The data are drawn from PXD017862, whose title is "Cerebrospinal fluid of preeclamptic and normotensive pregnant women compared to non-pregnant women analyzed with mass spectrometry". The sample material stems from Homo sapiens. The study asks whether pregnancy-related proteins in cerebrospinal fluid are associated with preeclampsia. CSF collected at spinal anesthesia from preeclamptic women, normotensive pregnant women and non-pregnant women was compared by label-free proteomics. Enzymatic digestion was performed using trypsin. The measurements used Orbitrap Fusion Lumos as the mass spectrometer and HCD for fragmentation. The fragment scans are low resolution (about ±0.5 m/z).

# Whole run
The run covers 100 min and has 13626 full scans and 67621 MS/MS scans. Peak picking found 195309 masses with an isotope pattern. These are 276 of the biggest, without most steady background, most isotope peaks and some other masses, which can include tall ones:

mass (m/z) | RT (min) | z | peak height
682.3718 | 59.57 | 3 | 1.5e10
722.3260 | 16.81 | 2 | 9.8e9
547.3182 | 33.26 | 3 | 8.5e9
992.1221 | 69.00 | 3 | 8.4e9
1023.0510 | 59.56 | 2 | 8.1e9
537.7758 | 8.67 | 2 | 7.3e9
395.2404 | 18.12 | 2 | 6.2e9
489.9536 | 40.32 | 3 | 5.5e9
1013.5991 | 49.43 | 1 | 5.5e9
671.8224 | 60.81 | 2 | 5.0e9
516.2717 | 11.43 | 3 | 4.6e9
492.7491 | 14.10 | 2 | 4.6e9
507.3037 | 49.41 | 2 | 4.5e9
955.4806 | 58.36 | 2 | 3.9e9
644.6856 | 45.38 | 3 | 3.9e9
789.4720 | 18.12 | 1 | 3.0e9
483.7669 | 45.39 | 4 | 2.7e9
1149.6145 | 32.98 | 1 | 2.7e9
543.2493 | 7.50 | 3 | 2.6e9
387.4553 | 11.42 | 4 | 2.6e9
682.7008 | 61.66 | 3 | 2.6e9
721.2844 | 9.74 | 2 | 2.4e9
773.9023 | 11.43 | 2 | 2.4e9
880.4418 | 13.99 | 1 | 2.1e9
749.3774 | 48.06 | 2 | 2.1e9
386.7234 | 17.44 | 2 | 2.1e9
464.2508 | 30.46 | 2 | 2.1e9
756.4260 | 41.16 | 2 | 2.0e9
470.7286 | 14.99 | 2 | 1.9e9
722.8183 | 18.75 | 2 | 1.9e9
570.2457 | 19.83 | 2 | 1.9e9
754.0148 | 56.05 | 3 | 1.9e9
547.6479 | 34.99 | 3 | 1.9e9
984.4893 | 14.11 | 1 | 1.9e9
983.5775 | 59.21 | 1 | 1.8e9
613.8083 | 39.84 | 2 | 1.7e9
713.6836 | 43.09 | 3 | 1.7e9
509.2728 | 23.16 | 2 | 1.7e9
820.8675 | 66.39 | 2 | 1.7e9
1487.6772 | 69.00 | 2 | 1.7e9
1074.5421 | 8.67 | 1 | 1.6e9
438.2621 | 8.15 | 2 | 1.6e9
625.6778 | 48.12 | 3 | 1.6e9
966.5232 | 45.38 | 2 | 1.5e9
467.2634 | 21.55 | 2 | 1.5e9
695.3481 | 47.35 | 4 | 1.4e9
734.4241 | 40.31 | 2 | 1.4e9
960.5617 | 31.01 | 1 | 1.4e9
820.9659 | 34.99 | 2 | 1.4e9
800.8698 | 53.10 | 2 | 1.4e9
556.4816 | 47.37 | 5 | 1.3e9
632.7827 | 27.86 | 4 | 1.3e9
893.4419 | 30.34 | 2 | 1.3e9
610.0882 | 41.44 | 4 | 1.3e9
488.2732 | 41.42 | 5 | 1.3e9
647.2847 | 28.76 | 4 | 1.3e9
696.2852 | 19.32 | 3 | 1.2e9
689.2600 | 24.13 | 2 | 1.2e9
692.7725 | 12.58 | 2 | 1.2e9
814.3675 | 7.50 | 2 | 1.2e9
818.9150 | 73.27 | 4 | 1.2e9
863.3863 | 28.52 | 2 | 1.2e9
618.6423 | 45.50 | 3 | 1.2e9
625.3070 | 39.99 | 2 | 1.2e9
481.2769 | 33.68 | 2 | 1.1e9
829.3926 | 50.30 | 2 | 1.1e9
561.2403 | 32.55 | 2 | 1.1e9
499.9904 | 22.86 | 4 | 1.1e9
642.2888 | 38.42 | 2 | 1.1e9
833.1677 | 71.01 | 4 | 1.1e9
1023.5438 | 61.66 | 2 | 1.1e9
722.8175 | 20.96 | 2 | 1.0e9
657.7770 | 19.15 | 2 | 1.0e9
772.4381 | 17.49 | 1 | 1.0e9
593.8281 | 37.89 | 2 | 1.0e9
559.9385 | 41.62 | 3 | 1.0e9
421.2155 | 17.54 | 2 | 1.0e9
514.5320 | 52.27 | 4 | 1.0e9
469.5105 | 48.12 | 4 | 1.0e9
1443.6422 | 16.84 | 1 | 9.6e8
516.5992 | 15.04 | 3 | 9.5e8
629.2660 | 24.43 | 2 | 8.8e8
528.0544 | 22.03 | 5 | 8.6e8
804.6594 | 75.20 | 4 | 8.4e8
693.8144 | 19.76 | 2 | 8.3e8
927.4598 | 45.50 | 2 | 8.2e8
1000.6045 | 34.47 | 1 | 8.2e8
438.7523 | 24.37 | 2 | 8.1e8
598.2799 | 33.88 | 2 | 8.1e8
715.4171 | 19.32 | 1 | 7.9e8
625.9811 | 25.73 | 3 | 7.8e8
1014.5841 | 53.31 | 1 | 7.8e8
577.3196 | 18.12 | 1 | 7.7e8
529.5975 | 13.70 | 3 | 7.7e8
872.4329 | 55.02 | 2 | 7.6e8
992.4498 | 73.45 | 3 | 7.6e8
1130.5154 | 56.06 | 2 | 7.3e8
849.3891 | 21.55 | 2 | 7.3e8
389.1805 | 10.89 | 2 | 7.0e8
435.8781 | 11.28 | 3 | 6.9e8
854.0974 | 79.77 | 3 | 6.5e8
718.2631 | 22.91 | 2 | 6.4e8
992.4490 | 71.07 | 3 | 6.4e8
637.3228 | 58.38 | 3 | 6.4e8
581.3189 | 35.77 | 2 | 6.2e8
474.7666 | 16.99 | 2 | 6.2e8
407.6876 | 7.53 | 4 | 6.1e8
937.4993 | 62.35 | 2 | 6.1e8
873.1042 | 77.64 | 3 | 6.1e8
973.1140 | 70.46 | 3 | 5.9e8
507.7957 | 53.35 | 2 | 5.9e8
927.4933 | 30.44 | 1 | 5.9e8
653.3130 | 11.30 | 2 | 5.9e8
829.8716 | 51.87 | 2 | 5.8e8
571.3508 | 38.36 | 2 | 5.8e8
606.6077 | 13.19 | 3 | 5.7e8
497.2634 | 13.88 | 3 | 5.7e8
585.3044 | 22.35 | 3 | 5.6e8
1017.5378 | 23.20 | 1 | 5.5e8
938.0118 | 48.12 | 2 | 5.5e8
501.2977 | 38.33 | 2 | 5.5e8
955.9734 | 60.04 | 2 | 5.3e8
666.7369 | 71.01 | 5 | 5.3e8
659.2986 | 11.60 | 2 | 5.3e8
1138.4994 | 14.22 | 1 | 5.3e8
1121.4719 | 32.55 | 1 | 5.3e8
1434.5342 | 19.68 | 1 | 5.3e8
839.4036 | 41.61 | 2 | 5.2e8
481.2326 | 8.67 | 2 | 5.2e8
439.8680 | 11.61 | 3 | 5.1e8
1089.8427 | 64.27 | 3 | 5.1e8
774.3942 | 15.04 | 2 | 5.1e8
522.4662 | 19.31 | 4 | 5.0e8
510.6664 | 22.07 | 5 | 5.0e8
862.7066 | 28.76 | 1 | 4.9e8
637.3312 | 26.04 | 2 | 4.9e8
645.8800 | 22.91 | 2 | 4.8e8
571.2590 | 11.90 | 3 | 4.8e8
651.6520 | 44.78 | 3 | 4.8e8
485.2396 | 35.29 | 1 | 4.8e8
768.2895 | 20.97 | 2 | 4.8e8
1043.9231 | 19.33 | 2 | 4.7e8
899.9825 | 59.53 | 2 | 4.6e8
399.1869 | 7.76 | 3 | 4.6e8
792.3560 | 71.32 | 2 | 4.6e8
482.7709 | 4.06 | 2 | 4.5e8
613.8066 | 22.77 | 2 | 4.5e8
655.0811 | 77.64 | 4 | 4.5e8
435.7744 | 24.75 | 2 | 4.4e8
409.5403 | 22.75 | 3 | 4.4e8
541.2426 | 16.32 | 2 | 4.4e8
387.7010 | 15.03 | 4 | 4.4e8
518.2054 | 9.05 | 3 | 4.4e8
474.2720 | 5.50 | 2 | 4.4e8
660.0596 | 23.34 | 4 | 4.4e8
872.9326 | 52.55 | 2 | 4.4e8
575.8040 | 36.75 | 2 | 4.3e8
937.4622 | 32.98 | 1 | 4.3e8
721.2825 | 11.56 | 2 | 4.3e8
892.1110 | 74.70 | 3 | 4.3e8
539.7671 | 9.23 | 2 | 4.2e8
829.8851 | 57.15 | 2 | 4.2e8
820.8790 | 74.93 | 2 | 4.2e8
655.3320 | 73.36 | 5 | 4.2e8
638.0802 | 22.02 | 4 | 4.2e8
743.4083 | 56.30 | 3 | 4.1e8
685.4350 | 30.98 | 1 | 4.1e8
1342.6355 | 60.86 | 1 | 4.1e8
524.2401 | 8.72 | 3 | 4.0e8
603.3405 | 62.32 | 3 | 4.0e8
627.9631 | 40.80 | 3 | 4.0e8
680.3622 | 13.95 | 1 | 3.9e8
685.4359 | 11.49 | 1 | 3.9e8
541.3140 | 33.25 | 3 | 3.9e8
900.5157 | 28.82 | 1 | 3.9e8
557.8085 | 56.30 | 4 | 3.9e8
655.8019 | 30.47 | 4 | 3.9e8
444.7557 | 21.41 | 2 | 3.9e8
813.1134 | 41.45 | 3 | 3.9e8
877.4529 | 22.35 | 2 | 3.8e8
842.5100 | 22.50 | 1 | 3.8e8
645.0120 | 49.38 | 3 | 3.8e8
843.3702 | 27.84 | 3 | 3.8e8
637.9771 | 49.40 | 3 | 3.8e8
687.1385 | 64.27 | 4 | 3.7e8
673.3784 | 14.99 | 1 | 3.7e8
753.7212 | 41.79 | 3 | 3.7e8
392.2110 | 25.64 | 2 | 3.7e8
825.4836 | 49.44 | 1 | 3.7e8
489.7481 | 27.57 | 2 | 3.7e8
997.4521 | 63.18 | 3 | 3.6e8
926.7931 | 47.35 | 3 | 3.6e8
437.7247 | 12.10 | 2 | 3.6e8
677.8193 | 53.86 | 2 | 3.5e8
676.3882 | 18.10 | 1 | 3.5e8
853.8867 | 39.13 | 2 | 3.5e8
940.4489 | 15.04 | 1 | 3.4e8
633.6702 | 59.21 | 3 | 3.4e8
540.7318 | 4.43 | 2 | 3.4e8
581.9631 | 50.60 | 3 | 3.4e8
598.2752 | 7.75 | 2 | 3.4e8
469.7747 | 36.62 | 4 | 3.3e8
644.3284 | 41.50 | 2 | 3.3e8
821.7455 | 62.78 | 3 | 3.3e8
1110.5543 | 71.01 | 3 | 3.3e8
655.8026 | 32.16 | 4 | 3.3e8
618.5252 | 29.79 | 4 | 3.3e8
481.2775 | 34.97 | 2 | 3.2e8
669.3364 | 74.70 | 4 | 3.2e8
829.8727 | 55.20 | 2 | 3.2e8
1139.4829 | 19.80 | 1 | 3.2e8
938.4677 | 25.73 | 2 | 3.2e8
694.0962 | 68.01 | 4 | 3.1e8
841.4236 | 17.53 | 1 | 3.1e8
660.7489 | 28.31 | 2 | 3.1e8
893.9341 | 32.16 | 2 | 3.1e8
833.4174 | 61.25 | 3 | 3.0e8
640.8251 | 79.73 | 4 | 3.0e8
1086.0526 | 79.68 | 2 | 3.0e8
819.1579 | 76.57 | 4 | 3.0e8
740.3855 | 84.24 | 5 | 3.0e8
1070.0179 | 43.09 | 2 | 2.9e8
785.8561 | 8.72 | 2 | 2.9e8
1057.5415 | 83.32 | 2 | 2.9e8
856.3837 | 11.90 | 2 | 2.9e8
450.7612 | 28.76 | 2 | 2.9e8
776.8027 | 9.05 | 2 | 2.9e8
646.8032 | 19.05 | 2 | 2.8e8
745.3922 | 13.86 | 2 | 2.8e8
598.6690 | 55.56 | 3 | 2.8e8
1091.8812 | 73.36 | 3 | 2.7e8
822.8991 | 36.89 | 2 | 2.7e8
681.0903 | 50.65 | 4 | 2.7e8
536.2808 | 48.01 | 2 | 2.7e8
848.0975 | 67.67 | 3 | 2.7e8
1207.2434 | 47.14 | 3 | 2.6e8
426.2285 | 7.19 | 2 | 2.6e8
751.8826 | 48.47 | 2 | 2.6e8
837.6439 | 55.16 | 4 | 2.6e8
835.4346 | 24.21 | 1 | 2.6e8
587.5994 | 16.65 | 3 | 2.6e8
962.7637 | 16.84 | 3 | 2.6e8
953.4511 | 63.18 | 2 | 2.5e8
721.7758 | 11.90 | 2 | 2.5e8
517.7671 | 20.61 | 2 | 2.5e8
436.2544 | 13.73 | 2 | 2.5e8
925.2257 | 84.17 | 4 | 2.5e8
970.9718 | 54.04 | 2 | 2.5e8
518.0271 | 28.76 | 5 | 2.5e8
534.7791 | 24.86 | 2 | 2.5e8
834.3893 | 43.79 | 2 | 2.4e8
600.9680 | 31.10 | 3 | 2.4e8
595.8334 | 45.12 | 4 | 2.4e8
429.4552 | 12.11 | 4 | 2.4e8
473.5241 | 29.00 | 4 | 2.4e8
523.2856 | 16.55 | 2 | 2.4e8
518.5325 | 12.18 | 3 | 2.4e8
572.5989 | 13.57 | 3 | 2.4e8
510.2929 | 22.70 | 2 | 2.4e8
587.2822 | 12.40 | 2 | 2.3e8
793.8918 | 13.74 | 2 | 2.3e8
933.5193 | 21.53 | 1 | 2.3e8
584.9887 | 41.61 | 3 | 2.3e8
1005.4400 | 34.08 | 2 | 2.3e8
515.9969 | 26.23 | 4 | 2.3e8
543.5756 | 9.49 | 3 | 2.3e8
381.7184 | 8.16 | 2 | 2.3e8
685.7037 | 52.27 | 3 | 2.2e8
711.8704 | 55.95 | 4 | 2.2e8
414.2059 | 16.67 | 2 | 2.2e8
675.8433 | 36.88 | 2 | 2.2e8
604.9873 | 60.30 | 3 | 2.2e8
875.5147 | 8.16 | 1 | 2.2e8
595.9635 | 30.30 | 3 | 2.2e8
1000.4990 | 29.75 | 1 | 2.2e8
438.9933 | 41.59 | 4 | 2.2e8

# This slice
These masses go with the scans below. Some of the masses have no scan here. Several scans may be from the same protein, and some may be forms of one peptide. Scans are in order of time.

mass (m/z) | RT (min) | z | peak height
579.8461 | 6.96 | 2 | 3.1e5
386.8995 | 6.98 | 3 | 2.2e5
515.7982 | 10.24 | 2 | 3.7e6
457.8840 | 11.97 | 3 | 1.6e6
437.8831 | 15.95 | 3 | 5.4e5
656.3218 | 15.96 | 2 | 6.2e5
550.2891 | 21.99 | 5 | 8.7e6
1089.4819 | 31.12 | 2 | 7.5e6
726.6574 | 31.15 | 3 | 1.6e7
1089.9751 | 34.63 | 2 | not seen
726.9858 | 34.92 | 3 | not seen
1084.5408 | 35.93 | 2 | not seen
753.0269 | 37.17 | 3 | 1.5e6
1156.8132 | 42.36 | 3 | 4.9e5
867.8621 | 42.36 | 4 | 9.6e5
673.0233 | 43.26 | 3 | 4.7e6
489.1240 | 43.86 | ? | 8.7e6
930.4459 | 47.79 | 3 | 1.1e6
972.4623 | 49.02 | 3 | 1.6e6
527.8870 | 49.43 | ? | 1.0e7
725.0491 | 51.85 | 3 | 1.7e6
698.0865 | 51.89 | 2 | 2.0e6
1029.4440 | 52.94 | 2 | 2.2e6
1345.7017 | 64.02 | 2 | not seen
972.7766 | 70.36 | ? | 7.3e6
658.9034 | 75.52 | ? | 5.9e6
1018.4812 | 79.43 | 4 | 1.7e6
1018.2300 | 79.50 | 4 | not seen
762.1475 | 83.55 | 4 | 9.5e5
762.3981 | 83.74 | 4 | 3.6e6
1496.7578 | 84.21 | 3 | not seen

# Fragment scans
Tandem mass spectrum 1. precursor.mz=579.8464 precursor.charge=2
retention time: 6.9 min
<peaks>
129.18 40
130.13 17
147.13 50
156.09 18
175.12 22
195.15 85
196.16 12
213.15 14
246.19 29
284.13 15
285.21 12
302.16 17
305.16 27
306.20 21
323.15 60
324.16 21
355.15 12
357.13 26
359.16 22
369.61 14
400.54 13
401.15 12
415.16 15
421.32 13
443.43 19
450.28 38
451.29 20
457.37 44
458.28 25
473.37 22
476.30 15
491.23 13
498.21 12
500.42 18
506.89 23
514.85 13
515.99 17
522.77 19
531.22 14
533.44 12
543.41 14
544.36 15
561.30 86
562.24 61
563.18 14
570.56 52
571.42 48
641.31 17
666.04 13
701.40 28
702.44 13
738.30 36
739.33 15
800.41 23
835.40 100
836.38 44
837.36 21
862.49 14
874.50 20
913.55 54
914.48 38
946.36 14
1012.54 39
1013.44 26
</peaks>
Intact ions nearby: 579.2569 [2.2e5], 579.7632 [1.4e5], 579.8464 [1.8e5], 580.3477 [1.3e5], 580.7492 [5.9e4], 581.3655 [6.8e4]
Proposed peptide: KRATEDVLVK
Probability correct: 0.99
Source protein: Calsyntenin-1 (CLSTN1, O94985)
Peak identities:
| m/z | ion |
|---|---|
| 129.18 | y1-H2O |
| 147.13 | y1 |
| 246.19 | y2 |
| 285.21 | b2 |
| 359.16 | y3 |
| 457.37 | b4 |
| 515.99 | y9 2+ |
| 570.56 | precursor-H2O 2+ |
| 701.40 | b6 |
| 702.44 | y6 |
| 800.41 | b7 |
| 874.50 | y8 |
| 913.55 | b8 |
| 914.48 | b8 isotope |
| 1012.54 | b9 |
| 1013.44 | b9 isotope |

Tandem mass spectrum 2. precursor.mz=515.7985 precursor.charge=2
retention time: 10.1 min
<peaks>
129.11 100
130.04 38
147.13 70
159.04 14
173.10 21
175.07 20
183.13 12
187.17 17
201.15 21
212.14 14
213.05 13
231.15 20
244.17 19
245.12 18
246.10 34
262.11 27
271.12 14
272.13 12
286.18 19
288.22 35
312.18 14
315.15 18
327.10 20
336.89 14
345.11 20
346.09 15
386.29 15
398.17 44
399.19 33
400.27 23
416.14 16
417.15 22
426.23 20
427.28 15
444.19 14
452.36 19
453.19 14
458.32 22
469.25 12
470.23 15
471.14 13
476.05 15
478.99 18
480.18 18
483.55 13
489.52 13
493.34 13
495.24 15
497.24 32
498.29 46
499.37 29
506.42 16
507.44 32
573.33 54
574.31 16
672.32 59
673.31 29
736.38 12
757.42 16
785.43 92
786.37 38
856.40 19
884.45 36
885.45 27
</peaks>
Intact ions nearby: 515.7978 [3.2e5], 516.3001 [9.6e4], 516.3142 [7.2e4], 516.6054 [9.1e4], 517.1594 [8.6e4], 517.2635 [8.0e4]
Compared with scan 1, this peptide measures about 128.10 Da lighter. Recurring here: scan 1's y1 and y2. Moved by the same mass: scan 1's b7 to 672.32 (b6 here), b8 to 785.43 (b7 here), b9 to 884.45 (b8 here).
Proposed peptide: RATEDVLVK
Probability correct: 0.98
Source protein: Calsyntenin-1 (CLSTN1, O94985)
Peak identities:
| m/z | ion |
|---|---|
| 129.11 | a1 |
| 147.13 | y1 |
| 246.10 | y2 |
| 312.18 | b3-NH3 |
| 458.32 | y4 |
| 573.33 | y5 |
| 574.31 | y5 isotope |
| 672.32 | b6 |
| 673.31 | b6 isotope |
| 757.42 | a7 |
| 785.43 | b7 |
| 786.37 | b7 isotope |
| 884.45 | b8 |

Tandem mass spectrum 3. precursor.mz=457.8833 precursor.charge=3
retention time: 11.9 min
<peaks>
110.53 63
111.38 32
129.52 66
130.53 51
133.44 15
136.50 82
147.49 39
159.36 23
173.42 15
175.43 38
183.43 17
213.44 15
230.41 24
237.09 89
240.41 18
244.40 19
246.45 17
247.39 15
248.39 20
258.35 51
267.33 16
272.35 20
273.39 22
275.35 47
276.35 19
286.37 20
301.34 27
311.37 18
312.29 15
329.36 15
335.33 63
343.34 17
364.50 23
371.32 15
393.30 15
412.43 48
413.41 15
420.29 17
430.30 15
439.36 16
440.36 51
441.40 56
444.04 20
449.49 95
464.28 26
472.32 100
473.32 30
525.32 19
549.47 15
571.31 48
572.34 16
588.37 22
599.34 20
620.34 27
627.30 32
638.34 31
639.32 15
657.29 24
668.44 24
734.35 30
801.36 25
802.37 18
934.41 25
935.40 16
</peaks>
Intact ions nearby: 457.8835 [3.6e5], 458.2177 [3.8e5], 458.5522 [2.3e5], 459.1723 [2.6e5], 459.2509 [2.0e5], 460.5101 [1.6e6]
Proposed peptide: HHYSLYVHGCR
Probability correct: 0.99
Source protein: Calsyntenin-1 (CLSTN1, O94985)
Peak identities:
| m/z | ion |
|---|---|
| 175.43 | y1 |
| 275.35 | b2 |
| 286.37 | y5 2+ |
| 335.33 | y3 |
| 412.43 | y10 3+ |
| 420.29 | b3-H2O |
| 472.32 | y4 |
| 473.32 | y4 isotope |
| 525.32 | b4 |
| 549.47 | y9 2+ |
| 571.31 | y5 |
| 572.34 | y5 isotope |
| 599.34 | b10 2+ |
| 638.34 | b5 |
| 639.32 | b5 isotope |
| 734.35 | y6 |
| 801.36 | b6 |
| 934.41 | y8 |
| 935.40 | y8 isotope |

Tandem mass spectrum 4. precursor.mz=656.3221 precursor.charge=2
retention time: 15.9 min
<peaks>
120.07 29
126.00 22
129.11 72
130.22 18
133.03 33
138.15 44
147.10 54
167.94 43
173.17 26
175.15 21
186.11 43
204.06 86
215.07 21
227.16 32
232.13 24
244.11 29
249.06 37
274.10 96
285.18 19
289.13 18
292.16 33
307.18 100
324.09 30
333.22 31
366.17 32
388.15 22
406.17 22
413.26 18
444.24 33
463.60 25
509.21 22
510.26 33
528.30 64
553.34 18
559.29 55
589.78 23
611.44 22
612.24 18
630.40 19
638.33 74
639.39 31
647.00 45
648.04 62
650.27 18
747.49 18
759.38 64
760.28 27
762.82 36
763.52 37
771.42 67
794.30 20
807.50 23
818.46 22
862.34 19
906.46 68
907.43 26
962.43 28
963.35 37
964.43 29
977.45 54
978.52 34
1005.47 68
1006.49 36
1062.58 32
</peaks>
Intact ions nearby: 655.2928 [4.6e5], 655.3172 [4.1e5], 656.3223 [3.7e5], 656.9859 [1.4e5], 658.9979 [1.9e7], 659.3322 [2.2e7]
Proposed peptide: RTGESVEFVC[Carbamidomethyl]K
Probability correct: 0.99
Source protein: Complement factor H (CFH, P08603)
Peak identities:
| m/z | ion |
|---|---|
| 120.07 | F immonium |
| 129.11 | a1 |
| 147.10 | y1 |
| 289.13 | y2-H2O |
| 307.18 | y2 |
| 388.15 | y3-H2O |
| 406.17 | y3 |
| 444.24 | b4 |
| 553.34 | y4 |
| 630.40 | b6 |
| 759.38 | b7 |
| 760.28 | b7 isotope |
| 906.46 | b8 |
| 907.43 | b8 isotope |
| 1005.47 | b9 |
| 1006.49 | b9 isotope |

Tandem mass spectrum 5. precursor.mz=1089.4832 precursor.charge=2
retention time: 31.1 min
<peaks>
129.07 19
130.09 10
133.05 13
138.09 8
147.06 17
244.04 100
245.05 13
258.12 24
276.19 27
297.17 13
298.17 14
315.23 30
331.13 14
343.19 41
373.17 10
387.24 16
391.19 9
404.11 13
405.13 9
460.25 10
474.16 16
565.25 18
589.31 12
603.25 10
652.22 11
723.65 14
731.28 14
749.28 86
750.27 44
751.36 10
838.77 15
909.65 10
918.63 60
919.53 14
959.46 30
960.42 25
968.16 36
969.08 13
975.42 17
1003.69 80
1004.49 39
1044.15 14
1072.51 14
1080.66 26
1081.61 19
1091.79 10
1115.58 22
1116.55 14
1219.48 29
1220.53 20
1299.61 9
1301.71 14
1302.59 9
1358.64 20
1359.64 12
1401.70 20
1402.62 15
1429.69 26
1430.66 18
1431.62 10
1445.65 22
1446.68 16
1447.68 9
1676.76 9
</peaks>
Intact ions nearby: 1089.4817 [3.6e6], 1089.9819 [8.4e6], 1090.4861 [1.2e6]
Proposed peptide: GDAVC[Carbamidomethyl]TESGWRPLPSC[Carbamidomethyl]EEK
Probability correct: 0.99
Source protein: Complement factor H (CFH, P08603)
Peak identities:
| m/z | ion |
|---|---|
| 129.07 | y1-H2O |
| 147.06 | y1 |
| 244.04 | b3 |
| 258.12 | y2-H2O |
| 276.19 | y2 |
| 315.23 | a4 |
| 343.19 | b4 |
| 387.24 | y3-H2O |
| 565.25 | y4 |
| 652.22 | y5 |
| 723.65 | y12 2+ |
| 731.28 | y6-H2O |
| 749.28 | y6 |
| 750.27 | y6 isotope |
| 918.63 | y15 2+ |
| 959.46 | y8 |
| 968.16 | y16 2+ |
| 1003.69 | y17 2+ |
| 1080.66 | precursor-H2O 2+ |
| 1115.58 | y9 |
| 1116.55 | y9 isotope |
| 1219.48 | b11 |
| 1220.53 | b11 isotope |
| 1299.61 | b12-NH3 |
| 1301.71 | y10 |
| 1302.59 | y10 isotope |
| 1358.64 | y11 |
| 1359.64 | y11 isotope |
| 1401.70 | a13 |
| 1429.69 | b13 |
| 1430.66 | b13 isotope |
| 1445.65 | y12 |
| 1446.68 | y12 isotope |

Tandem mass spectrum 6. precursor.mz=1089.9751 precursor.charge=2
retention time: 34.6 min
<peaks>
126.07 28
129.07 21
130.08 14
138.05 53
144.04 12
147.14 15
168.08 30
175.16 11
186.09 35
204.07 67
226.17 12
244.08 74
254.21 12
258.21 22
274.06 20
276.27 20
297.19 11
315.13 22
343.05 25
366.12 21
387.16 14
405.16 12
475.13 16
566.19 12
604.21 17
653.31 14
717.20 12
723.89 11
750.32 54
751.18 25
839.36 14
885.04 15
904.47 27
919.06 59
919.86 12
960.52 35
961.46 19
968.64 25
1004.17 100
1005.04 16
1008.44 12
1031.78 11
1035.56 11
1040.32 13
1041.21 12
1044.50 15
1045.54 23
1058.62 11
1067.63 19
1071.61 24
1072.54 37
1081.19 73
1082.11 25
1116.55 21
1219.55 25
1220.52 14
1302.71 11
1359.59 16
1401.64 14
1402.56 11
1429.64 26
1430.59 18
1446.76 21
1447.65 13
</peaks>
Proposed peptide: no reliable match

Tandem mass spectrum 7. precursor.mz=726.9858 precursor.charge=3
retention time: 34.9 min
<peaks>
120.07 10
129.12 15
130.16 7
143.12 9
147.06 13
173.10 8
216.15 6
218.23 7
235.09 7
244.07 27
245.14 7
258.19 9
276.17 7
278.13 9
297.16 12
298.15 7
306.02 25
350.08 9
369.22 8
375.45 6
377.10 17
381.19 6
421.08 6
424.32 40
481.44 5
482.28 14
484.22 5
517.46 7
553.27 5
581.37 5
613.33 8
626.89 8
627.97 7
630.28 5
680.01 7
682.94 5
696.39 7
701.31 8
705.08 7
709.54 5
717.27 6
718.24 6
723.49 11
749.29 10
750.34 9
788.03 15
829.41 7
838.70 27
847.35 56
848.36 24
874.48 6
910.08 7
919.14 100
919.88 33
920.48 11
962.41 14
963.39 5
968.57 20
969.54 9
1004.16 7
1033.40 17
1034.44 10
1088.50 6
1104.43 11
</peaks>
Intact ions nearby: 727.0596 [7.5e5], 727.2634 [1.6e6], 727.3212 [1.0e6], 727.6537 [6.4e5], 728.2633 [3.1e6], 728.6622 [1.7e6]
Proposed peptide: unknown

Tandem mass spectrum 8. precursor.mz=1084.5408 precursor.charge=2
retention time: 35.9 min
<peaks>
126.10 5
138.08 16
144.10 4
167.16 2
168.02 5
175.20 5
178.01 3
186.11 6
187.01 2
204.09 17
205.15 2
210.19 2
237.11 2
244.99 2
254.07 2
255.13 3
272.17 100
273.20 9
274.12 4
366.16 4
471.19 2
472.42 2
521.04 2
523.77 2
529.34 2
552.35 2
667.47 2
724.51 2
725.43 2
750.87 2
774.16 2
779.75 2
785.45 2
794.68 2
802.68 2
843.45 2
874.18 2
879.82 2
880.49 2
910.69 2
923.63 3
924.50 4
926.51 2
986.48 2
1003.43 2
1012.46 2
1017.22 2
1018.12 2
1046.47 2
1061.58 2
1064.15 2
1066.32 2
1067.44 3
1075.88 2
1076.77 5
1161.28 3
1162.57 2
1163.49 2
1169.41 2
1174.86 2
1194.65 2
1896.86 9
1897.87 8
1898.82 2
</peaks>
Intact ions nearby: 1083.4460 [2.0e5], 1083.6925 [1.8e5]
Proposed peptide: VAMHLVC[Carbamidomethyl]PSRYEAAVPDPR
Probability correct: 0.90
Source protein: Beta-1,4-glucuronyltransferase 1 (B4GAT1, O43505)
Peak identities:
| m/z | ion |
|---|---|
| 175.20 | y1 |
| 254.07 | y2-H2O |
| 255.13 | y2-NH3 |
| 272.17 | y2 |
| 1896.86 | b17 |
| 1897.87 | b17 isotope |

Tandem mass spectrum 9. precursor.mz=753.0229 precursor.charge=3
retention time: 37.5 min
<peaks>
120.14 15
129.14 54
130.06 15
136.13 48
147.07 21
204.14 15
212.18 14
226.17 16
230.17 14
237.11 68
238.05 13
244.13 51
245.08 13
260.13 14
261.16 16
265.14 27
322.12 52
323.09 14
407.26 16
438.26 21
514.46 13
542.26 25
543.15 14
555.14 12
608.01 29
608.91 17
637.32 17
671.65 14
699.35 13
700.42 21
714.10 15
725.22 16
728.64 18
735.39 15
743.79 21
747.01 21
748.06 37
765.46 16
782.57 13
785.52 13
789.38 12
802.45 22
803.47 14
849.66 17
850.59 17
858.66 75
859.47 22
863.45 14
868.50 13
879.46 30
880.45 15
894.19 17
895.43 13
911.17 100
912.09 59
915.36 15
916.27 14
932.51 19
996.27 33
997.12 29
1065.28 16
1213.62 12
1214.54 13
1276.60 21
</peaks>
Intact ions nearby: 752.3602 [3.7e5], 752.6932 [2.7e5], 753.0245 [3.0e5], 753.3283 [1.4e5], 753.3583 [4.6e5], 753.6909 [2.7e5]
Proposed peptide: KCYFPYLENGYNQNYGRK
Probability correct: 0.99
Source protein: Complement factor H (CFH, P08603) (or a close relative)
Peak identities:
| m/z | ion |
|---|---|
| 120.14 | F immonium |
| 129.14 | y1-H2O |
| 136.13 | Y immonium |
| 147.07 | y1 |
| 204.14 | a2 |
| 542.26 | b4 |
| 637.32 | y5 |
| 728.64 | y12 2+ |
| 765.46 | y6 |
| 802.45 | b6 |
| 803.47 | b6 isotope |
| 858.66 | y14 2+ |
| 879.46 | y7 |
| 880.45 | y7 isotope |
| 915.36 | b7 |
| 1065.28 | y17 2+ |
| 1213.62 | y10 |

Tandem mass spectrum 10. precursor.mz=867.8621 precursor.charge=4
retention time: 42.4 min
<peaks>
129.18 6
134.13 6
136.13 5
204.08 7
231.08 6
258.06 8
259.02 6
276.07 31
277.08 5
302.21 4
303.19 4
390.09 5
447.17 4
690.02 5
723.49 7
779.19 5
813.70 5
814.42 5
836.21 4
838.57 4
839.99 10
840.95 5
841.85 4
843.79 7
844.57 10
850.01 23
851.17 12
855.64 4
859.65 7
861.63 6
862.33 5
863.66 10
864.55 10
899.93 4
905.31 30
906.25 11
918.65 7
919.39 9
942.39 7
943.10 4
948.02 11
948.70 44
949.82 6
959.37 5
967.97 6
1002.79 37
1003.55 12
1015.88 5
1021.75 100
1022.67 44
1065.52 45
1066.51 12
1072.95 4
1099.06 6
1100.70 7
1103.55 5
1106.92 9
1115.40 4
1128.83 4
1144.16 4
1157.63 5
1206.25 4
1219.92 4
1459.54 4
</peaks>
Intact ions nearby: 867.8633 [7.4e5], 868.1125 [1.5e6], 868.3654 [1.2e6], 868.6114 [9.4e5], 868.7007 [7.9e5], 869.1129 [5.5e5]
Compared with scan 5, the neutral mass is about 1290.47 Da heavier. The peaks in common include scan 5's y8, y9, y15 2+ and y16 2+.
Proposed peptide: C[Carbamidomethyl]N[Deamidated]MGYEYSERGDAVC[Carbamidomethyl]TESGWRPLPSC[Carbamidomethyl]EEK
Probability correct: 0.90
Source protein: Complement factor H (CFH, P08603)
Peak identities:
| m/z | ion |
|---|---|
| 129.18 | y1-H2O |
| 136.13 | Y immonium |
| 258.06 | b2-H2O or y2-H2O |
| 276.07 | y2 or b2 |
| 390.09 | b3-NH3 |
| 447.17 | b4-NH3 |
| 838.57 | y14 2+ |
| 862.33 | y7 |
| 863.66 | precursor-H2O 4+ |
| 905.31 | y23 3+ |
| 918.65 | y15 2+ |
| 919.39 | b7 |
| 948.02 | b16 2+ |
| 959.37 | y8 |
| 967.97 | y16 2+ |
| 1002.79 | y25 3+ |
| 1021.75 | y26 3+ |
| 1065.52 | y27 3+ or b27 3+ |
| 1115.40 | y9 |

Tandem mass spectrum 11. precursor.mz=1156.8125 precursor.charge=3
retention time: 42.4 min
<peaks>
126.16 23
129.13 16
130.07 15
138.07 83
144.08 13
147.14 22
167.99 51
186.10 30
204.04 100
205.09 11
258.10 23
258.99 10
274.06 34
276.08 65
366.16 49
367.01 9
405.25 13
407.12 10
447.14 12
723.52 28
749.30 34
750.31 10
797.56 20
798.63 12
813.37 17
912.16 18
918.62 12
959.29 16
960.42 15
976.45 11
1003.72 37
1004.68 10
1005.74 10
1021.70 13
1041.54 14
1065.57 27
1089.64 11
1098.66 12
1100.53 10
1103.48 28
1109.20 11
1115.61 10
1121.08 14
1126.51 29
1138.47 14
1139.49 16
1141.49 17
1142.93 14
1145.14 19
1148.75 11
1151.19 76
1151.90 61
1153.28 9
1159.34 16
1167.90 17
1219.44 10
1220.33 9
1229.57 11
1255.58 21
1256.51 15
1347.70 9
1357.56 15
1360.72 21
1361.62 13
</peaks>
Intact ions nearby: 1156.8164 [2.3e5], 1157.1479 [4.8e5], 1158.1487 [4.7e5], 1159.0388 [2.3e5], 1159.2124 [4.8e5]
Proposed peptide: C[Carbamidomethyl]N[Deamidated]MGYEYSERGDAVC[Carbamidomethyl]TESGWRPLPSC[Carbamidomethyl]EEK
Probability correct: 0.40
Source protein: Complement factor H (CFH, P08603), if the peptide is right
Peak identities:
| m/z | ion |
|---|---|
| 129.13 | y1-H2O |
| 147.14 | y1 |
| 204.04 | b3 2+ |
| 258.10 | b2-H2O or y2-H2O |
| 276.08 | y2 or b2 |
| 405.25 | y3 |
| 407.12 | b3 |
| 447.14 | b4-NH3 |
| 749.30 | y6 |
| 750.31 | y6 isotope |
| 918.62 | y15 2+ |
| 959.29 | y8 or y16-H2O 2+ |
| 1003.72 | y17 2+ |
| 1021.70 | y26 3+ |
| 1089.64 | y19 2+ |
| 1115.61 | y9 |
| 1151.19 | precursor-H2O 3+ |
| 1167.90 | y20 2+ |
| 1255.58 | b21 2+ |
| 1357.56 | y23 2+ |
| 1360.72 | b23 2+ |

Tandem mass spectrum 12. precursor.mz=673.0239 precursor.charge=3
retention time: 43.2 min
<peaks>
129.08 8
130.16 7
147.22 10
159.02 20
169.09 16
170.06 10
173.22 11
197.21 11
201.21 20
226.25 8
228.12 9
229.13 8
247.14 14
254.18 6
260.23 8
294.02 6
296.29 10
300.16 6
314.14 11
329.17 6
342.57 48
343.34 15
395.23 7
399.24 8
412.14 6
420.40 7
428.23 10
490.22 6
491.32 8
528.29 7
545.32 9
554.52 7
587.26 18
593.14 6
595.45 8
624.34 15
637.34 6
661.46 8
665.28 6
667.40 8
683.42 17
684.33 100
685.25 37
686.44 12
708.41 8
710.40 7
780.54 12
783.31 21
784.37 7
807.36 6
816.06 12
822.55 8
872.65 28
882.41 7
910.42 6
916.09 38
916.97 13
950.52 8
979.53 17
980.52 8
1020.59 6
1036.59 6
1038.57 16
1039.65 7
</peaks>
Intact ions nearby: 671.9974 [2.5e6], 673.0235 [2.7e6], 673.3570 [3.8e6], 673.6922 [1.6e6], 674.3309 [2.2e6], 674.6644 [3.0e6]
Proposed peptide: unassigned

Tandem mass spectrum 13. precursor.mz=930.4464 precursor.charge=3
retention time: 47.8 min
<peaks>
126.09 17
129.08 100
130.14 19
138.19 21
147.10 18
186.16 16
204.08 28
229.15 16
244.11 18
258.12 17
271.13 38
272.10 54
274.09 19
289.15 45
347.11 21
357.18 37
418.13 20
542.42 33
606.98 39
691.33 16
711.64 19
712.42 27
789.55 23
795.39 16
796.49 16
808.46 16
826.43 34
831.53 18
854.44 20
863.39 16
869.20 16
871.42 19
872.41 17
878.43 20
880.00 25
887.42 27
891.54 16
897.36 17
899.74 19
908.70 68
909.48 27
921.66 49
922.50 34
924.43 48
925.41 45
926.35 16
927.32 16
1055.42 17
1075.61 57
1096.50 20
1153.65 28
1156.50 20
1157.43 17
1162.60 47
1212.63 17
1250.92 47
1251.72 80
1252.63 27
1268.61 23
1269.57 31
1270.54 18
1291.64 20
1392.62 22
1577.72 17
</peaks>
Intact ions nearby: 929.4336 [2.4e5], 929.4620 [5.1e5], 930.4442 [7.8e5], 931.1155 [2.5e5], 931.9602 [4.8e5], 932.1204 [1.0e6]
Proposed peptide: C[Carbamidomethyl]KPVNTFVHEPLVDVQ[Deamidated]NVC[Carbamidomethyl]FQ[Deamidated]EK
Probability correct: 0.70
Runners-up: C[Carbamidomethyl]KPVNTFVHEPLVDVQN[Deamidated]VC[Carbamidomethyl]FQ[Deamidated]EK (confidence 0.20)
Too few site-determining ions to place the modification firmly.
Source protein: Ribonuclease pancreatic (RNASE1, P07998)
Peak identities (first sequence):
| m/z | ion |
|---|---|
| 129.08 | y1-H2O |
| 147.10 | y1 |
| 258.12 | y2-H2O |
| 271.13 | b2-H2O |
| 272.10 | b2-NH3 |
| 289.15 | b2 |
| 542.42 | b9 2+ |
| 606.98 | b10 2+ |
| 712.42 | y5 |
| 789.55 | y13 2+ |
| 1096.50 | y18 2+ |
| 1153.65 | y9 |
| 1212.63 | b10 |
| 1250.92 | y21 2+ |
| 1268.61 | y10 |
| 1291.64 | b11-H2O |
| 1577.72 | y13 |

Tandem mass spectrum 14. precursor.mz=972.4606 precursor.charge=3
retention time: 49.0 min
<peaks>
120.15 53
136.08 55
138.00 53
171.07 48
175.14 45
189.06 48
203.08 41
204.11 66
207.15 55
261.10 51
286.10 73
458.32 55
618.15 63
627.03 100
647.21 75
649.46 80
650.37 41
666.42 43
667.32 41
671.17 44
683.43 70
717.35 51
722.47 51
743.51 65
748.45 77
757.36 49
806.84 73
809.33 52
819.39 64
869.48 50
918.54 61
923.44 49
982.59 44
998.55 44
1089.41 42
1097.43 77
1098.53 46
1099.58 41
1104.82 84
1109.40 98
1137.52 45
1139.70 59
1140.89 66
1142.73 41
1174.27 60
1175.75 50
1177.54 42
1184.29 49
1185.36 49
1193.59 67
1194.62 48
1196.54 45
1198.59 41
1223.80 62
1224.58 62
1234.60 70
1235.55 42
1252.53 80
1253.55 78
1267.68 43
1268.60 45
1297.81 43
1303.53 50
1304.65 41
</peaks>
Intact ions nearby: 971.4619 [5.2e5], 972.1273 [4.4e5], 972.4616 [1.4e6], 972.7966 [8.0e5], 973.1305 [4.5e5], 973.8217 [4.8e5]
Proposed peptide: ERHIIVAC[Carbamidomethyl]EGSPYVPVHFDASVEDST as its M+1 isotope
Probability correct: 0.40
Source protein: Ribonuclease pancreatic (RNASE1, P07998), if the peptide is right
Peak identities:
| m/z | ion |
|---|---|
| 136.08 | Y immonium |
| 207.15 | y2 |
| 286.10 | b2 |
| 627.03 | b11 2+ |
| 649.46 | b5 |
| 650.37 | b5 isotope |
| 748.45 | b6 |
| 757.36 | b13 2+ |
| 806.84 | b14 2+ |
| 819.39 | b7 |
| 1139.70 | b20 2+ |
| 1252.53 | b11 |
| 1253.55 | b11 isotope |
| 1303.53 | y12 |
| 1304.65 | y12 isotope |

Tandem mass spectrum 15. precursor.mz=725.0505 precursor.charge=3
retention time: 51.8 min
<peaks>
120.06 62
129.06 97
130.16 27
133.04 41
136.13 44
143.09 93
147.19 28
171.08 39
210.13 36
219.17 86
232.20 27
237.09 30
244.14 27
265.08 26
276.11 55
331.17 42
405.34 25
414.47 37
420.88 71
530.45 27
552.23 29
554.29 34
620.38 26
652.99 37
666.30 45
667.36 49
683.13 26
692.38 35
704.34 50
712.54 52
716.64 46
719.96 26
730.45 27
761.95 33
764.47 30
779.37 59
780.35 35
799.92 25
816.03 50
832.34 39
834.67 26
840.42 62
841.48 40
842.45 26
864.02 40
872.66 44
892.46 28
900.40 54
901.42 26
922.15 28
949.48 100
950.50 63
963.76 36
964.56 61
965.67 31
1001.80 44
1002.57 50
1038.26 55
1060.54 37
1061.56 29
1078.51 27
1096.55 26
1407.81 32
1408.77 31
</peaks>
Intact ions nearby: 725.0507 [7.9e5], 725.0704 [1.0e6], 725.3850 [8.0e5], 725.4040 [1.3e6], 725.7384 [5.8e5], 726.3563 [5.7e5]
Proposed peptide: AVC[Carbamidomethyl]VLKGDGPVQGIINFEQ[Deamidated]K
Probability correct: 0.99
Source protein: Superoxide dismutase [Cu-Zn] (SOD1, P00441)
Peak identities:
| m/z | ion |
|---|---|
| 120.06 | F immonium |
| 129.06 | y1-H2O |
| 143.09 | a2 |
| 147.19 | y1 |
| 171.08 | b2 |
| 276.11 | y2 |
| 331.17 | b3 |
| 405.34 | y3 |
| 552.23 | y4 |
| 666.30 | y5 |
| 779.37 | y6 |
| 780.35 | y6 isotope |
| 816.03 | y15 2+ |
| 872.66 | y16 2+ |
| 892.46 | y7 |
| 900.40 | b9 |
| 901.42 | b9 isotope |
| 922.15 | y17 2+ |
| 949.48 | y8 |
| 950.50 | y8 isotope |
| 1078.51 | b11-H2O |
| 1096.55 | b11 |

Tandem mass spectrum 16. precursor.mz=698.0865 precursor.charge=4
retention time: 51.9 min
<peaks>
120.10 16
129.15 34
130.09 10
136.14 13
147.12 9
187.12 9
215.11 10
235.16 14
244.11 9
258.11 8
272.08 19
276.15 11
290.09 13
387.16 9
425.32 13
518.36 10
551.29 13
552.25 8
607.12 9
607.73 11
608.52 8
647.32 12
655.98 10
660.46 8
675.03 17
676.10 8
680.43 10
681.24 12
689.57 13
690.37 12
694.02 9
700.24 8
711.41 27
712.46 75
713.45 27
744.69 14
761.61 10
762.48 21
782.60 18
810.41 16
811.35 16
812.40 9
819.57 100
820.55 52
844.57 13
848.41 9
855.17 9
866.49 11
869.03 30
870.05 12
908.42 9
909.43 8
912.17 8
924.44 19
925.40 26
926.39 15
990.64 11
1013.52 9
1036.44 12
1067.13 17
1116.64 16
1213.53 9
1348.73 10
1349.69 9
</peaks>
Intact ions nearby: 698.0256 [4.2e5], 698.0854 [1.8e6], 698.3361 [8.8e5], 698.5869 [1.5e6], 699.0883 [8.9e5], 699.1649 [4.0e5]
Proposed peptide: C[Carbamidomethyl]KPVN[Deamidated]TFVHEPLVDVQN[Deamidated]VC[Carbamidomethyl]FQEK
Probability correct: 0.65
Runners-up: C[Carbamidomethyl]KPVN[Deamidated]TFVHEPLVDVQ[Deamidated]NVC[Carbamidomethyl]FQEK (confidence 0.15); C[Carbamidomethyl]KPVN[Deamidated]TFVHEPLVDVQNVC[Carbamidomethyl]FQ[Deamidated]EK (confidence 0.05)
Too few site-determining ions to place the modification firmly.
Source protein: Ribonuclease pancreatic (RNASE1, P07998)
Peak identities (first sequence):
| m/z | ion |
|---|---|
| 120.10 | F immonium |
| 129.15 | y1-H2O |
| 147.12 | y1 |
| 258.11 | y2-H2O |
| 272.08 | b2-NH3 |
| 276.15 | y2 |
| 387.16 | y3-NH3 |
| 551.29 | y4 |
| 655.98 | b11 2+ |
| 711.41 | y5 |
| 712.46 | b12 2+ |
| 810.41 | y6 |
| 819.57 | b14 2+ |
| 848.41 | b7 |
| 869.03 | b15 2+ |
| 908.42 | y7-NH3 |
| 925.40 | y7 |
| 926.39 | y7 isotope |
| 990.64 | b17 2+ |
| 1213.53 | b10 |

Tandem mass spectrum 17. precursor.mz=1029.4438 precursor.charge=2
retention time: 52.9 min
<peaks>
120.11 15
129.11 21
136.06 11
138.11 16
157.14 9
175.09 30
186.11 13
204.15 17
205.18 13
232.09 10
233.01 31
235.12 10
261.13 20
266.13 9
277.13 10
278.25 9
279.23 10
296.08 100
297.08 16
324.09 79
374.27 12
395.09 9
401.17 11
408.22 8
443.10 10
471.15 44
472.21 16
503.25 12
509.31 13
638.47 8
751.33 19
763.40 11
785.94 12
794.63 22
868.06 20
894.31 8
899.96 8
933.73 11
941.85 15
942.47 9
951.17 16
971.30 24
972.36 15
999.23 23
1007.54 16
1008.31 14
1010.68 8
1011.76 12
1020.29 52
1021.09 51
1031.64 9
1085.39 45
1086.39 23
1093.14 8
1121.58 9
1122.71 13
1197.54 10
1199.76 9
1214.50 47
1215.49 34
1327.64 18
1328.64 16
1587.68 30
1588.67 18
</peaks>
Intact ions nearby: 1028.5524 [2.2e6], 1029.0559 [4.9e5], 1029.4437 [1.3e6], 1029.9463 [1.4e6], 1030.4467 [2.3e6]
Proposed peptide: C[Carbamidomethyl]YFPYLENGYNQNYGR
Probability correct: 0.99
Source protein: Complement factor H (CFH, P08603) (or a close relative)
Peak identities:
| m/z | ion |
|---|---|
| 120.11 | F immonium |
| 136.06 | Y immonium |
| 157.14 | y1-H2O |
| 175.09 | y1 |
| 232.09 | y2 |
| 296.08 | a2 |
| 324.09 | b2 |
| 395.09 | y3 |
| 443.10 | a3 |
| 471.15 | b3 |
| 472.21 | b3 isotope |
| 509.31 | y4 |
| 751.33 | y6 |
| 794.63 | y13 2+ |
| 868.06 | y14 2+ |
| 971.30 | y8 |
| 972.36 | y8 isotope |
| 1020.29 | precursor-H2O 2+ |
| 1085.39 | y9 |
| 1086.39 | y9 isotope |
| 1214.50 | y10 |
| 1215.49 | y10 isotope |
| 1327.64 | y11 |
| 1328.64 | y11 isotope |
| 1587.68 | y13 |
| 1588.67 | y13 isotope |

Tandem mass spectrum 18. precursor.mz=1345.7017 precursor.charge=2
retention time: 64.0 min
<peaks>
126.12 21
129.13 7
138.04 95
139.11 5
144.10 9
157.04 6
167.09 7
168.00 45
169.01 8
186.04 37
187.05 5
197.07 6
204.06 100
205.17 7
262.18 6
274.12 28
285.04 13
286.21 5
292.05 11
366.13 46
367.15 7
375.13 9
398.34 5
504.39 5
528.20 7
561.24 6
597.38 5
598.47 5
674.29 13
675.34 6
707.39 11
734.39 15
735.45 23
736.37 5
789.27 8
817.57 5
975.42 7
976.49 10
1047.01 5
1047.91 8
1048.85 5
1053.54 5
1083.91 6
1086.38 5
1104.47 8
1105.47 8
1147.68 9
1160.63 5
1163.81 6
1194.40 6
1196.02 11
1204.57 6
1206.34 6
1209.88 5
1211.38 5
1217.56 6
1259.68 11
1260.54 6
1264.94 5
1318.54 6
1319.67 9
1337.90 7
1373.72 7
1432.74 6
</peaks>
Proposed peptide: GVQIQ[Deamidated]AHPSQLVLTLEGEDLGELDK
Probability correct: 0.55
Runners-up: GVQIQAHPSQ[Deamidated]LVLTLEGEDLGELDK (confidence 0.35)
Too few site-determining ions to place the modification firmly.
Source protein: Calsyntenin-1 (CLSTN1, O94985)
Peak identities (first sequence):
| m/z | ion |
|---|---|
| 157.04 | b2 |
| 262.18 | y2 |
| 285.04 | b3 |
| 375.13 | y3 |
| 398.34 | b4 |
| 504.39 | y4 |
| 561.24 | y5 |
| 674.29 | y6 |
| 675.34 | y6 isotope |
| 707.39 | a7 or y13-H2O 2+ |
| 735.45 | b7 |
| 736.37 | b7 isotope |
| 789.27 | y7 |
| 975.42 | y9 |
| 1047.01 | y19 2+ |
| 1086.38 | y10-H2O |
| 1104.47 | y10 |
| 1160.63 | b11 |
| 1217.56 | y11 |
| 1259.68 | b12 |
| 1260.54 | b12 isotope |
| 1318.54 | y12 |

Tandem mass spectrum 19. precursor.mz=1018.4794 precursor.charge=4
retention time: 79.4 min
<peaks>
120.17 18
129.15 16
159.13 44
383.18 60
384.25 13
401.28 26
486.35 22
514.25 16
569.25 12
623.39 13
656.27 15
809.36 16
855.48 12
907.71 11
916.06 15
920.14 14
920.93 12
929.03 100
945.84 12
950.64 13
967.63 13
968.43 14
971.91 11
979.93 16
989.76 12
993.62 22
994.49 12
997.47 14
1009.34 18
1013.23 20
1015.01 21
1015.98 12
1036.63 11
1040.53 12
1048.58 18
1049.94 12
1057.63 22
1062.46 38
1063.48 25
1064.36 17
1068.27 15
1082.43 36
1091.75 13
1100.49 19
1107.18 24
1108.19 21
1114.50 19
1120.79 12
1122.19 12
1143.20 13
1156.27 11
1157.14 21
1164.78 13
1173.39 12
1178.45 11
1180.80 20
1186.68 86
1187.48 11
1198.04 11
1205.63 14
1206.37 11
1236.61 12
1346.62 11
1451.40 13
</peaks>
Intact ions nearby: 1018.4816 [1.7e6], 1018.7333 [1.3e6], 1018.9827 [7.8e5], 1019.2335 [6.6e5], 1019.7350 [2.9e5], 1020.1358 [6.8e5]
Proposed peptide: LTWIPGDANNSPITDYVVQFEEDQFQPGVWHDHSK as its M+1 isotope
Probability correct: 0.70
Runners-up: LTWIPGDANNSPITDYVVQ[Deamidated]FEEDQFQPGVWHDHSK (confidence 0.10)
Source protein: Neurofascin (NFASC, O94856), if the peptide is right
Peak identities (first sequence):
| m/z | ion |
|---|---|
| 120.17 | F immonium |
| 129.15 | y1-H2O |
| 159.13 | W immonium |
| 383.18 | b3-H2O |
| 384.25 | b3-H2O isotope |
| 401.28 | b3 |
| 486.35 | y4 or a4 |
| 514.25 | b4 |
| 623.39 | y5 |
| 809.36 | y6 |
| 855.48 | y14 2+ |
| 920.14 | y15 2+ |
| 929.03 | b17 2+ |
| 968.43 | b9 |
| 993.62 | y16 2+ |
| 1048.58 | y17-H2O 2+ |
| 1057.63 | y17 2+ |
| 1062.46 | y9 |
| 1063.48 | y9 isotope |
| 1082.43 | b10 |
| 1107.18 | y18 2+ |
| 1186.68 | y31 3+ |
| 1236.61 | b22-H2O 2+ |
| 1451.40 | y24 2+ |

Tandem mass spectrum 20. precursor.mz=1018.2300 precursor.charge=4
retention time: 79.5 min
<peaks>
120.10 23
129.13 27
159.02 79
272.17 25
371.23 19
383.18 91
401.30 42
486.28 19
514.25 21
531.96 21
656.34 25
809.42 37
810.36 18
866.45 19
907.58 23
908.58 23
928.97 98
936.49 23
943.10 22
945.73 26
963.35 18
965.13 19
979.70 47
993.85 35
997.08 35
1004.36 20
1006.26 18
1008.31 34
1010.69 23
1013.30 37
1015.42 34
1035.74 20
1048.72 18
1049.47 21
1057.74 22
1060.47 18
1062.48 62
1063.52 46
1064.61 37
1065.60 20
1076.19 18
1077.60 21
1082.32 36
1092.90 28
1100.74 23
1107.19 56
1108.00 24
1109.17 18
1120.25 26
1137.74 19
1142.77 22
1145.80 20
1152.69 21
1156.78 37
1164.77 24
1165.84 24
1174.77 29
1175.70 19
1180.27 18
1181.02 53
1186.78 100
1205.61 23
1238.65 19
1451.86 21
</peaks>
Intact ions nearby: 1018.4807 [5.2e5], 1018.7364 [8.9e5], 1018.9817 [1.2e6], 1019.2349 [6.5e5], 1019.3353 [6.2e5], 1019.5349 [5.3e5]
Proposed peptide: LTWIPGDANNSPITDYVVQFEEDQFQPGVWHDHSK
Probability correct: 0.90
Source protein: Neurofascin (NFASC, O94856)
Peak identities:
| m/z | ion |
|---|---|
| 120.10 | F immonium |
| 129.13 | y1-H2O |
| 159.02 | W immonium |
| 371.23 | y3 |
| 383.18 | b3-H2O |
| 401.30 | b3 |
| 486.28 | y4 |
| 514.25 | b4 |
| 531.96 | y9 2+ |
| 809.42 | y6 |
| 810.36 | y6 isotope |
| 908.58 | y7 |
| 993.85 | y16 2+ |
| 997.08 | y25 3+ |
| 1048.72 | y17-H2O 2+ |
| 1057.74 | y17 2+ |
| 1062.48 | y9 |
| 1063.52 | y9 isotope |
| 1082.32 | b10 |
| 1107.19 | y18 2+ |
| 1156.78 | y19 2+ |
| 1181.02 | b21 2+ |

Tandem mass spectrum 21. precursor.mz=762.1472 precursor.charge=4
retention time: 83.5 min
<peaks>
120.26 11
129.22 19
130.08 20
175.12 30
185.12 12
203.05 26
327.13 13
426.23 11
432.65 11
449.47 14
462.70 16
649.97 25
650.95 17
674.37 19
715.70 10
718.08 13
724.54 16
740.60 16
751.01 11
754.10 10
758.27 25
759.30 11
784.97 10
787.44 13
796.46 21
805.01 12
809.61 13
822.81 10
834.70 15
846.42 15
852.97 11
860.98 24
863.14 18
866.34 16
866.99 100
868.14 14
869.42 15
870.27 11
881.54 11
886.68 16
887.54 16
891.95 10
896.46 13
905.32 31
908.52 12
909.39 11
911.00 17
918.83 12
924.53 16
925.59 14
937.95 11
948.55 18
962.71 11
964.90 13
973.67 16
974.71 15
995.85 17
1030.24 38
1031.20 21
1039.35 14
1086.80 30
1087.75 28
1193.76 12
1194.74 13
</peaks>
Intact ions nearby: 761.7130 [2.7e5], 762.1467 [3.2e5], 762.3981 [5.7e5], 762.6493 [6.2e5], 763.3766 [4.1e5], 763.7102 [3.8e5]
Proposed peptide: TTMDPNDVILATHASVDNLLHLSGLLER
Probability correct: 0.99
Source protein: Beta-1,4-glucuronyltransferase 1 (B4GAT1, O43505)
Peak identities:
| m/z | ion |
|---|---|
| 175.12 | y1 |
| 185.12 | b2-H2O |
| 203.05 | b2 |
| 674.37 | y6 |
| 787.44 | y7 |
| 887.54 | y16 2+ |
| 924.53 | y8 |
| 937.95 | y17 2+ |
| 948.55 | b18 2+ or y26 3+ |
| 973.67 | y18 2+ |
| 1030.24 | y19 2+ |
| 1086.80 | y20 2+ |
| 1193.76 | y22 2+ |

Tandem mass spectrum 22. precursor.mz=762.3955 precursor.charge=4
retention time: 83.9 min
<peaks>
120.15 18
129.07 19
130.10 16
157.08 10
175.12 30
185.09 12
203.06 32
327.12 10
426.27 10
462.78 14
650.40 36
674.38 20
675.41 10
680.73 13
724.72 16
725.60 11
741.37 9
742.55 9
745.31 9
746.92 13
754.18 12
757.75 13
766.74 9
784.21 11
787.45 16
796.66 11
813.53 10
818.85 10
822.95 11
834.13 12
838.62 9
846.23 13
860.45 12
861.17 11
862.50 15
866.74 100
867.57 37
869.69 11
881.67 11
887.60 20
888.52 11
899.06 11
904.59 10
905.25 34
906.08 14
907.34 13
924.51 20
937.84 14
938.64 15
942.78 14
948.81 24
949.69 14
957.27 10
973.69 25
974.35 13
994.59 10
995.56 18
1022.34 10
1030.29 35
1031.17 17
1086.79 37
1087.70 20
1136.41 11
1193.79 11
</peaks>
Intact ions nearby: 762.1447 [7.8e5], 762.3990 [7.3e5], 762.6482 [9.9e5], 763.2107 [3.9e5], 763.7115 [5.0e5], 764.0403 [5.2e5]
Proposed peptide: TTMDPN[Deamidated]DVILATHASVDNLLHLSGLLER
Probability correct: 0.50
Runners-up: TTMDPNDVILATHASVDNLLHLSGLLER as its M+1 isotope (confidence 0.45)
Source protein: Beta-1,4-glucuronyltransferase 1 (B4GAT1, O43505)
Peak identities (first sequence):
| m/z | ion |
|---|---|
| 157.08 | y1-H2O |
| 175.12 | y1 |
| 185.09 | b2-H2O |
| 203.06 | b2 |
| 462.78 | y8 2+ |
| 674.38 | y6 |
| 675.41 | y6 isotope |
| 741.37 | b14 2+ |
| 787.45 | y7 |
| 818.85 | y15 2+ |
| 866.74 | y24 3+ |
| 887.60 | y16 2+ |
| 905.25 | y25 3+ |
| 924.51 | y8 |
| 948.81 | b18 2+ or y26 3+ |
| 973.69 | y18 2+ |
| 1030.29 | y19 2+ |
| 1086.79 | y20 2+ |
| 1136.41 | y21 2+ |
| 1193.79 | y22 2+ |

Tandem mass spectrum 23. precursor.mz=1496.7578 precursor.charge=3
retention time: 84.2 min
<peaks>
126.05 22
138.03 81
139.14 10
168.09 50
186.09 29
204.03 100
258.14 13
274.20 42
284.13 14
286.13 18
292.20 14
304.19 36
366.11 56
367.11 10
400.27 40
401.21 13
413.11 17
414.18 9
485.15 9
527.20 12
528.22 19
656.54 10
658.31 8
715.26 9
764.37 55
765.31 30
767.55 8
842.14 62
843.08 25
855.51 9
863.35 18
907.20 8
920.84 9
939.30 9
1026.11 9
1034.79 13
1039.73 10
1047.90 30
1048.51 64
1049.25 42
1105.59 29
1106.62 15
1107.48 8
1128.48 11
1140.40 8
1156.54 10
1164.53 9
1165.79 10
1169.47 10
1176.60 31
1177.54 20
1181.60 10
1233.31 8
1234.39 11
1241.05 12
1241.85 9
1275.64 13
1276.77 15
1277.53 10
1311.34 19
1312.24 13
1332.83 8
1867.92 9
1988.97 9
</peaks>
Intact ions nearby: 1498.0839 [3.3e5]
Proposed peptide: WVNLPEESLLRPAYVVPWQDPWEPFYVAGGKVPTFDER as its M+1 isotope
Probability correct: 0.25
Runners-up: WVN[Deamidated]LPEESLLRPAYVVPWQDPWEPFYVAGGKVPTFDER (confidence 0.10)
Source protein: Beta-1,4-glucuronyltransferase 1 (B4GAT1, O43505), if the peptide is right
Peak identities (first sequence):
| m/z | ion |
|---|---|
| 258.14 | a2 |
| 284.13 | y4 2+ |
| 286.13 | b2 |
| 304.19 | y2 |
| 400.27 | b3 |
| 764.37 | y6 |
| 765.31 | y6 isotope |
| 842.14 | y21 3+ or y15 2+ |
| 863.35 | y7 |
| 1048.51 | y9 |
| 1105.59 | y10 |
| 1106.62 | y10 isotope |
| 1164.53 | b10-NH3 |
| 1169.47 | y20 2+ |
| 1176.60 | y11 |
| 1177.54 | y11 isotope |
| 1181.60 | b10 |
| 1275.64 | y12 |
| 1311.34 | y22 2+ |

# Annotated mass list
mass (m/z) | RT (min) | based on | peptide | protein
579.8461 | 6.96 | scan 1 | KRATEDVLVK | CLSTN1
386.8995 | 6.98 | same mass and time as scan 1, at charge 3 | KRATEDVLVK | CLSTN1
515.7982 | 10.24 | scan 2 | RATEDVLVK | CLSTN1
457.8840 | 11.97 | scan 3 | HHYSLYVHGCR | CLSTN1
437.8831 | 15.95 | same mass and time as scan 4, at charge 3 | RTGESVEFVC[Carbamidomethyl]K | CFH
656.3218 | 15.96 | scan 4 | RTGESVEFVC[Carbamidomethyl]K | CFH
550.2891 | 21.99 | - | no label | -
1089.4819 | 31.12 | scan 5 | GDAVC[Carbamidomethyl]TESGWRPLPSC[Carbamidomethyl]EEK | CFH
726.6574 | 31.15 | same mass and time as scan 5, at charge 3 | GDAVC[Carbamidomethyl]TESGWRPLPSC[Carbamidomethyl]EEK | CFH
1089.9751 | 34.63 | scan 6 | no label | -
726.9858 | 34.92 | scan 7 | no label | -
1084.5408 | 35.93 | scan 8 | VAMHLVC[Carbamidomethyl]PSRYEAAVPDPR | B4GAT1
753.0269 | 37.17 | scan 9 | KCYFPYLENGYNQNYGRK | CFH (or a close relative)
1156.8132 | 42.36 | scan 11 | C[Carbamidomethyl]N[Deamidated]MGYEYSERGDAVC[Carbamidomethyl]TESGWRPLPSC[Carbamidomethyl]EEK (only a guess) | CFH, if the peptide is right
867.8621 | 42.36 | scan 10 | C[Carbamidomethyl]N[Deamidated]MGYEYSERGDAVC[Carbamidomethyl]TESGWRPLPSC[Carbamidomethyl]EEK | CFH
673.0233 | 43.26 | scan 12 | no label | -
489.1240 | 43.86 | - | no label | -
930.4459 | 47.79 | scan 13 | C[Carbamidomethyl]KPVNTFVHEPLVDVQ[Deamidated]NVC[Carbamidomethyl]FQ[Deamidated]EK (site uncertain) | RNASE1
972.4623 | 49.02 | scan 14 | ERHIIVAC[Carbamidomethyl]EGSPYVPVHFDASVEDST as its M+1 isotope (only a guess) | RNASE1, if the peptide is right
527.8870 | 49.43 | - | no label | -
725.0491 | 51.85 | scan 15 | AVC[Carbamidomethyl]VLKGDGPVQGIINFEQ[Deamidated]K | SOD1
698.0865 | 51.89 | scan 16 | C[Carbamidomethyl]KPVN[Deamidated]TFVHEPLVDVQN[Deamidated]VC[Carbamidomethyl]FQEK (site uncertain) | RNASE1
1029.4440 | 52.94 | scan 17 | C[Carbamidomethyl]YFPYLENGYNQNYGR | CFH (or a close relative)
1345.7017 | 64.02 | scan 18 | GVQIQ[Deamidated]AHPSQLVLTLEGEDLGELDK (site uncertain) | CLSTN1
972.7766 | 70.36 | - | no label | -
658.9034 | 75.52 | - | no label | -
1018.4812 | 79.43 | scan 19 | LTWIPGDANNSPITDYVVQFEEDQFQPGVWHDHSK as its M+1 isotope (uncertain) | NFASC, if the peptide is right
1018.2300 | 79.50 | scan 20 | LTWIPGDANNSPITDYVVQFEEDQFQPGVWHDHSK | NFASC
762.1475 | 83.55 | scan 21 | TTMDPNDVILATHASVDNLLHLSGLLER | B4GAT1
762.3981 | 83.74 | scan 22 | TTMDPN[Deamidated]DVILATHASVDNLLHLSGLLER (modification uncertain) | B4GAT1
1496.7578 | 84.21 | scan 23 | WVNLPEESLLRPAYVVPWQDPWEPFYVAGGKVPTFDER as its M+1 isotope (only a guess) | B4GAT1, if the peptide is right

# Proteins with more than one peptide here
- Scans 1, 2, 3 and 18: 4 peptides of Calsyntenin-1 (CLSTN1, O94985). These scans cover residues 245-254, 416-426 and 576-600 of its 981 residues.
- Scans 4, 5, 9, 10 and 17: 5 peptides of Complement factor H (CFH, P08603). These scans cover residues 237-265, 388-405 and 1192-1202 of its 1231 residues. 2 of the peptides could also come from a close relative. Scan 11 may belong here too.
- Scans 8, 21 and 22: 2 peptides of Beta-1,4-glucuronyltransferase 1 (B4GAT1, O43505). These scans cover residues 88-115 and 153-171 of its 415 residues. Scan 23 may belong here too.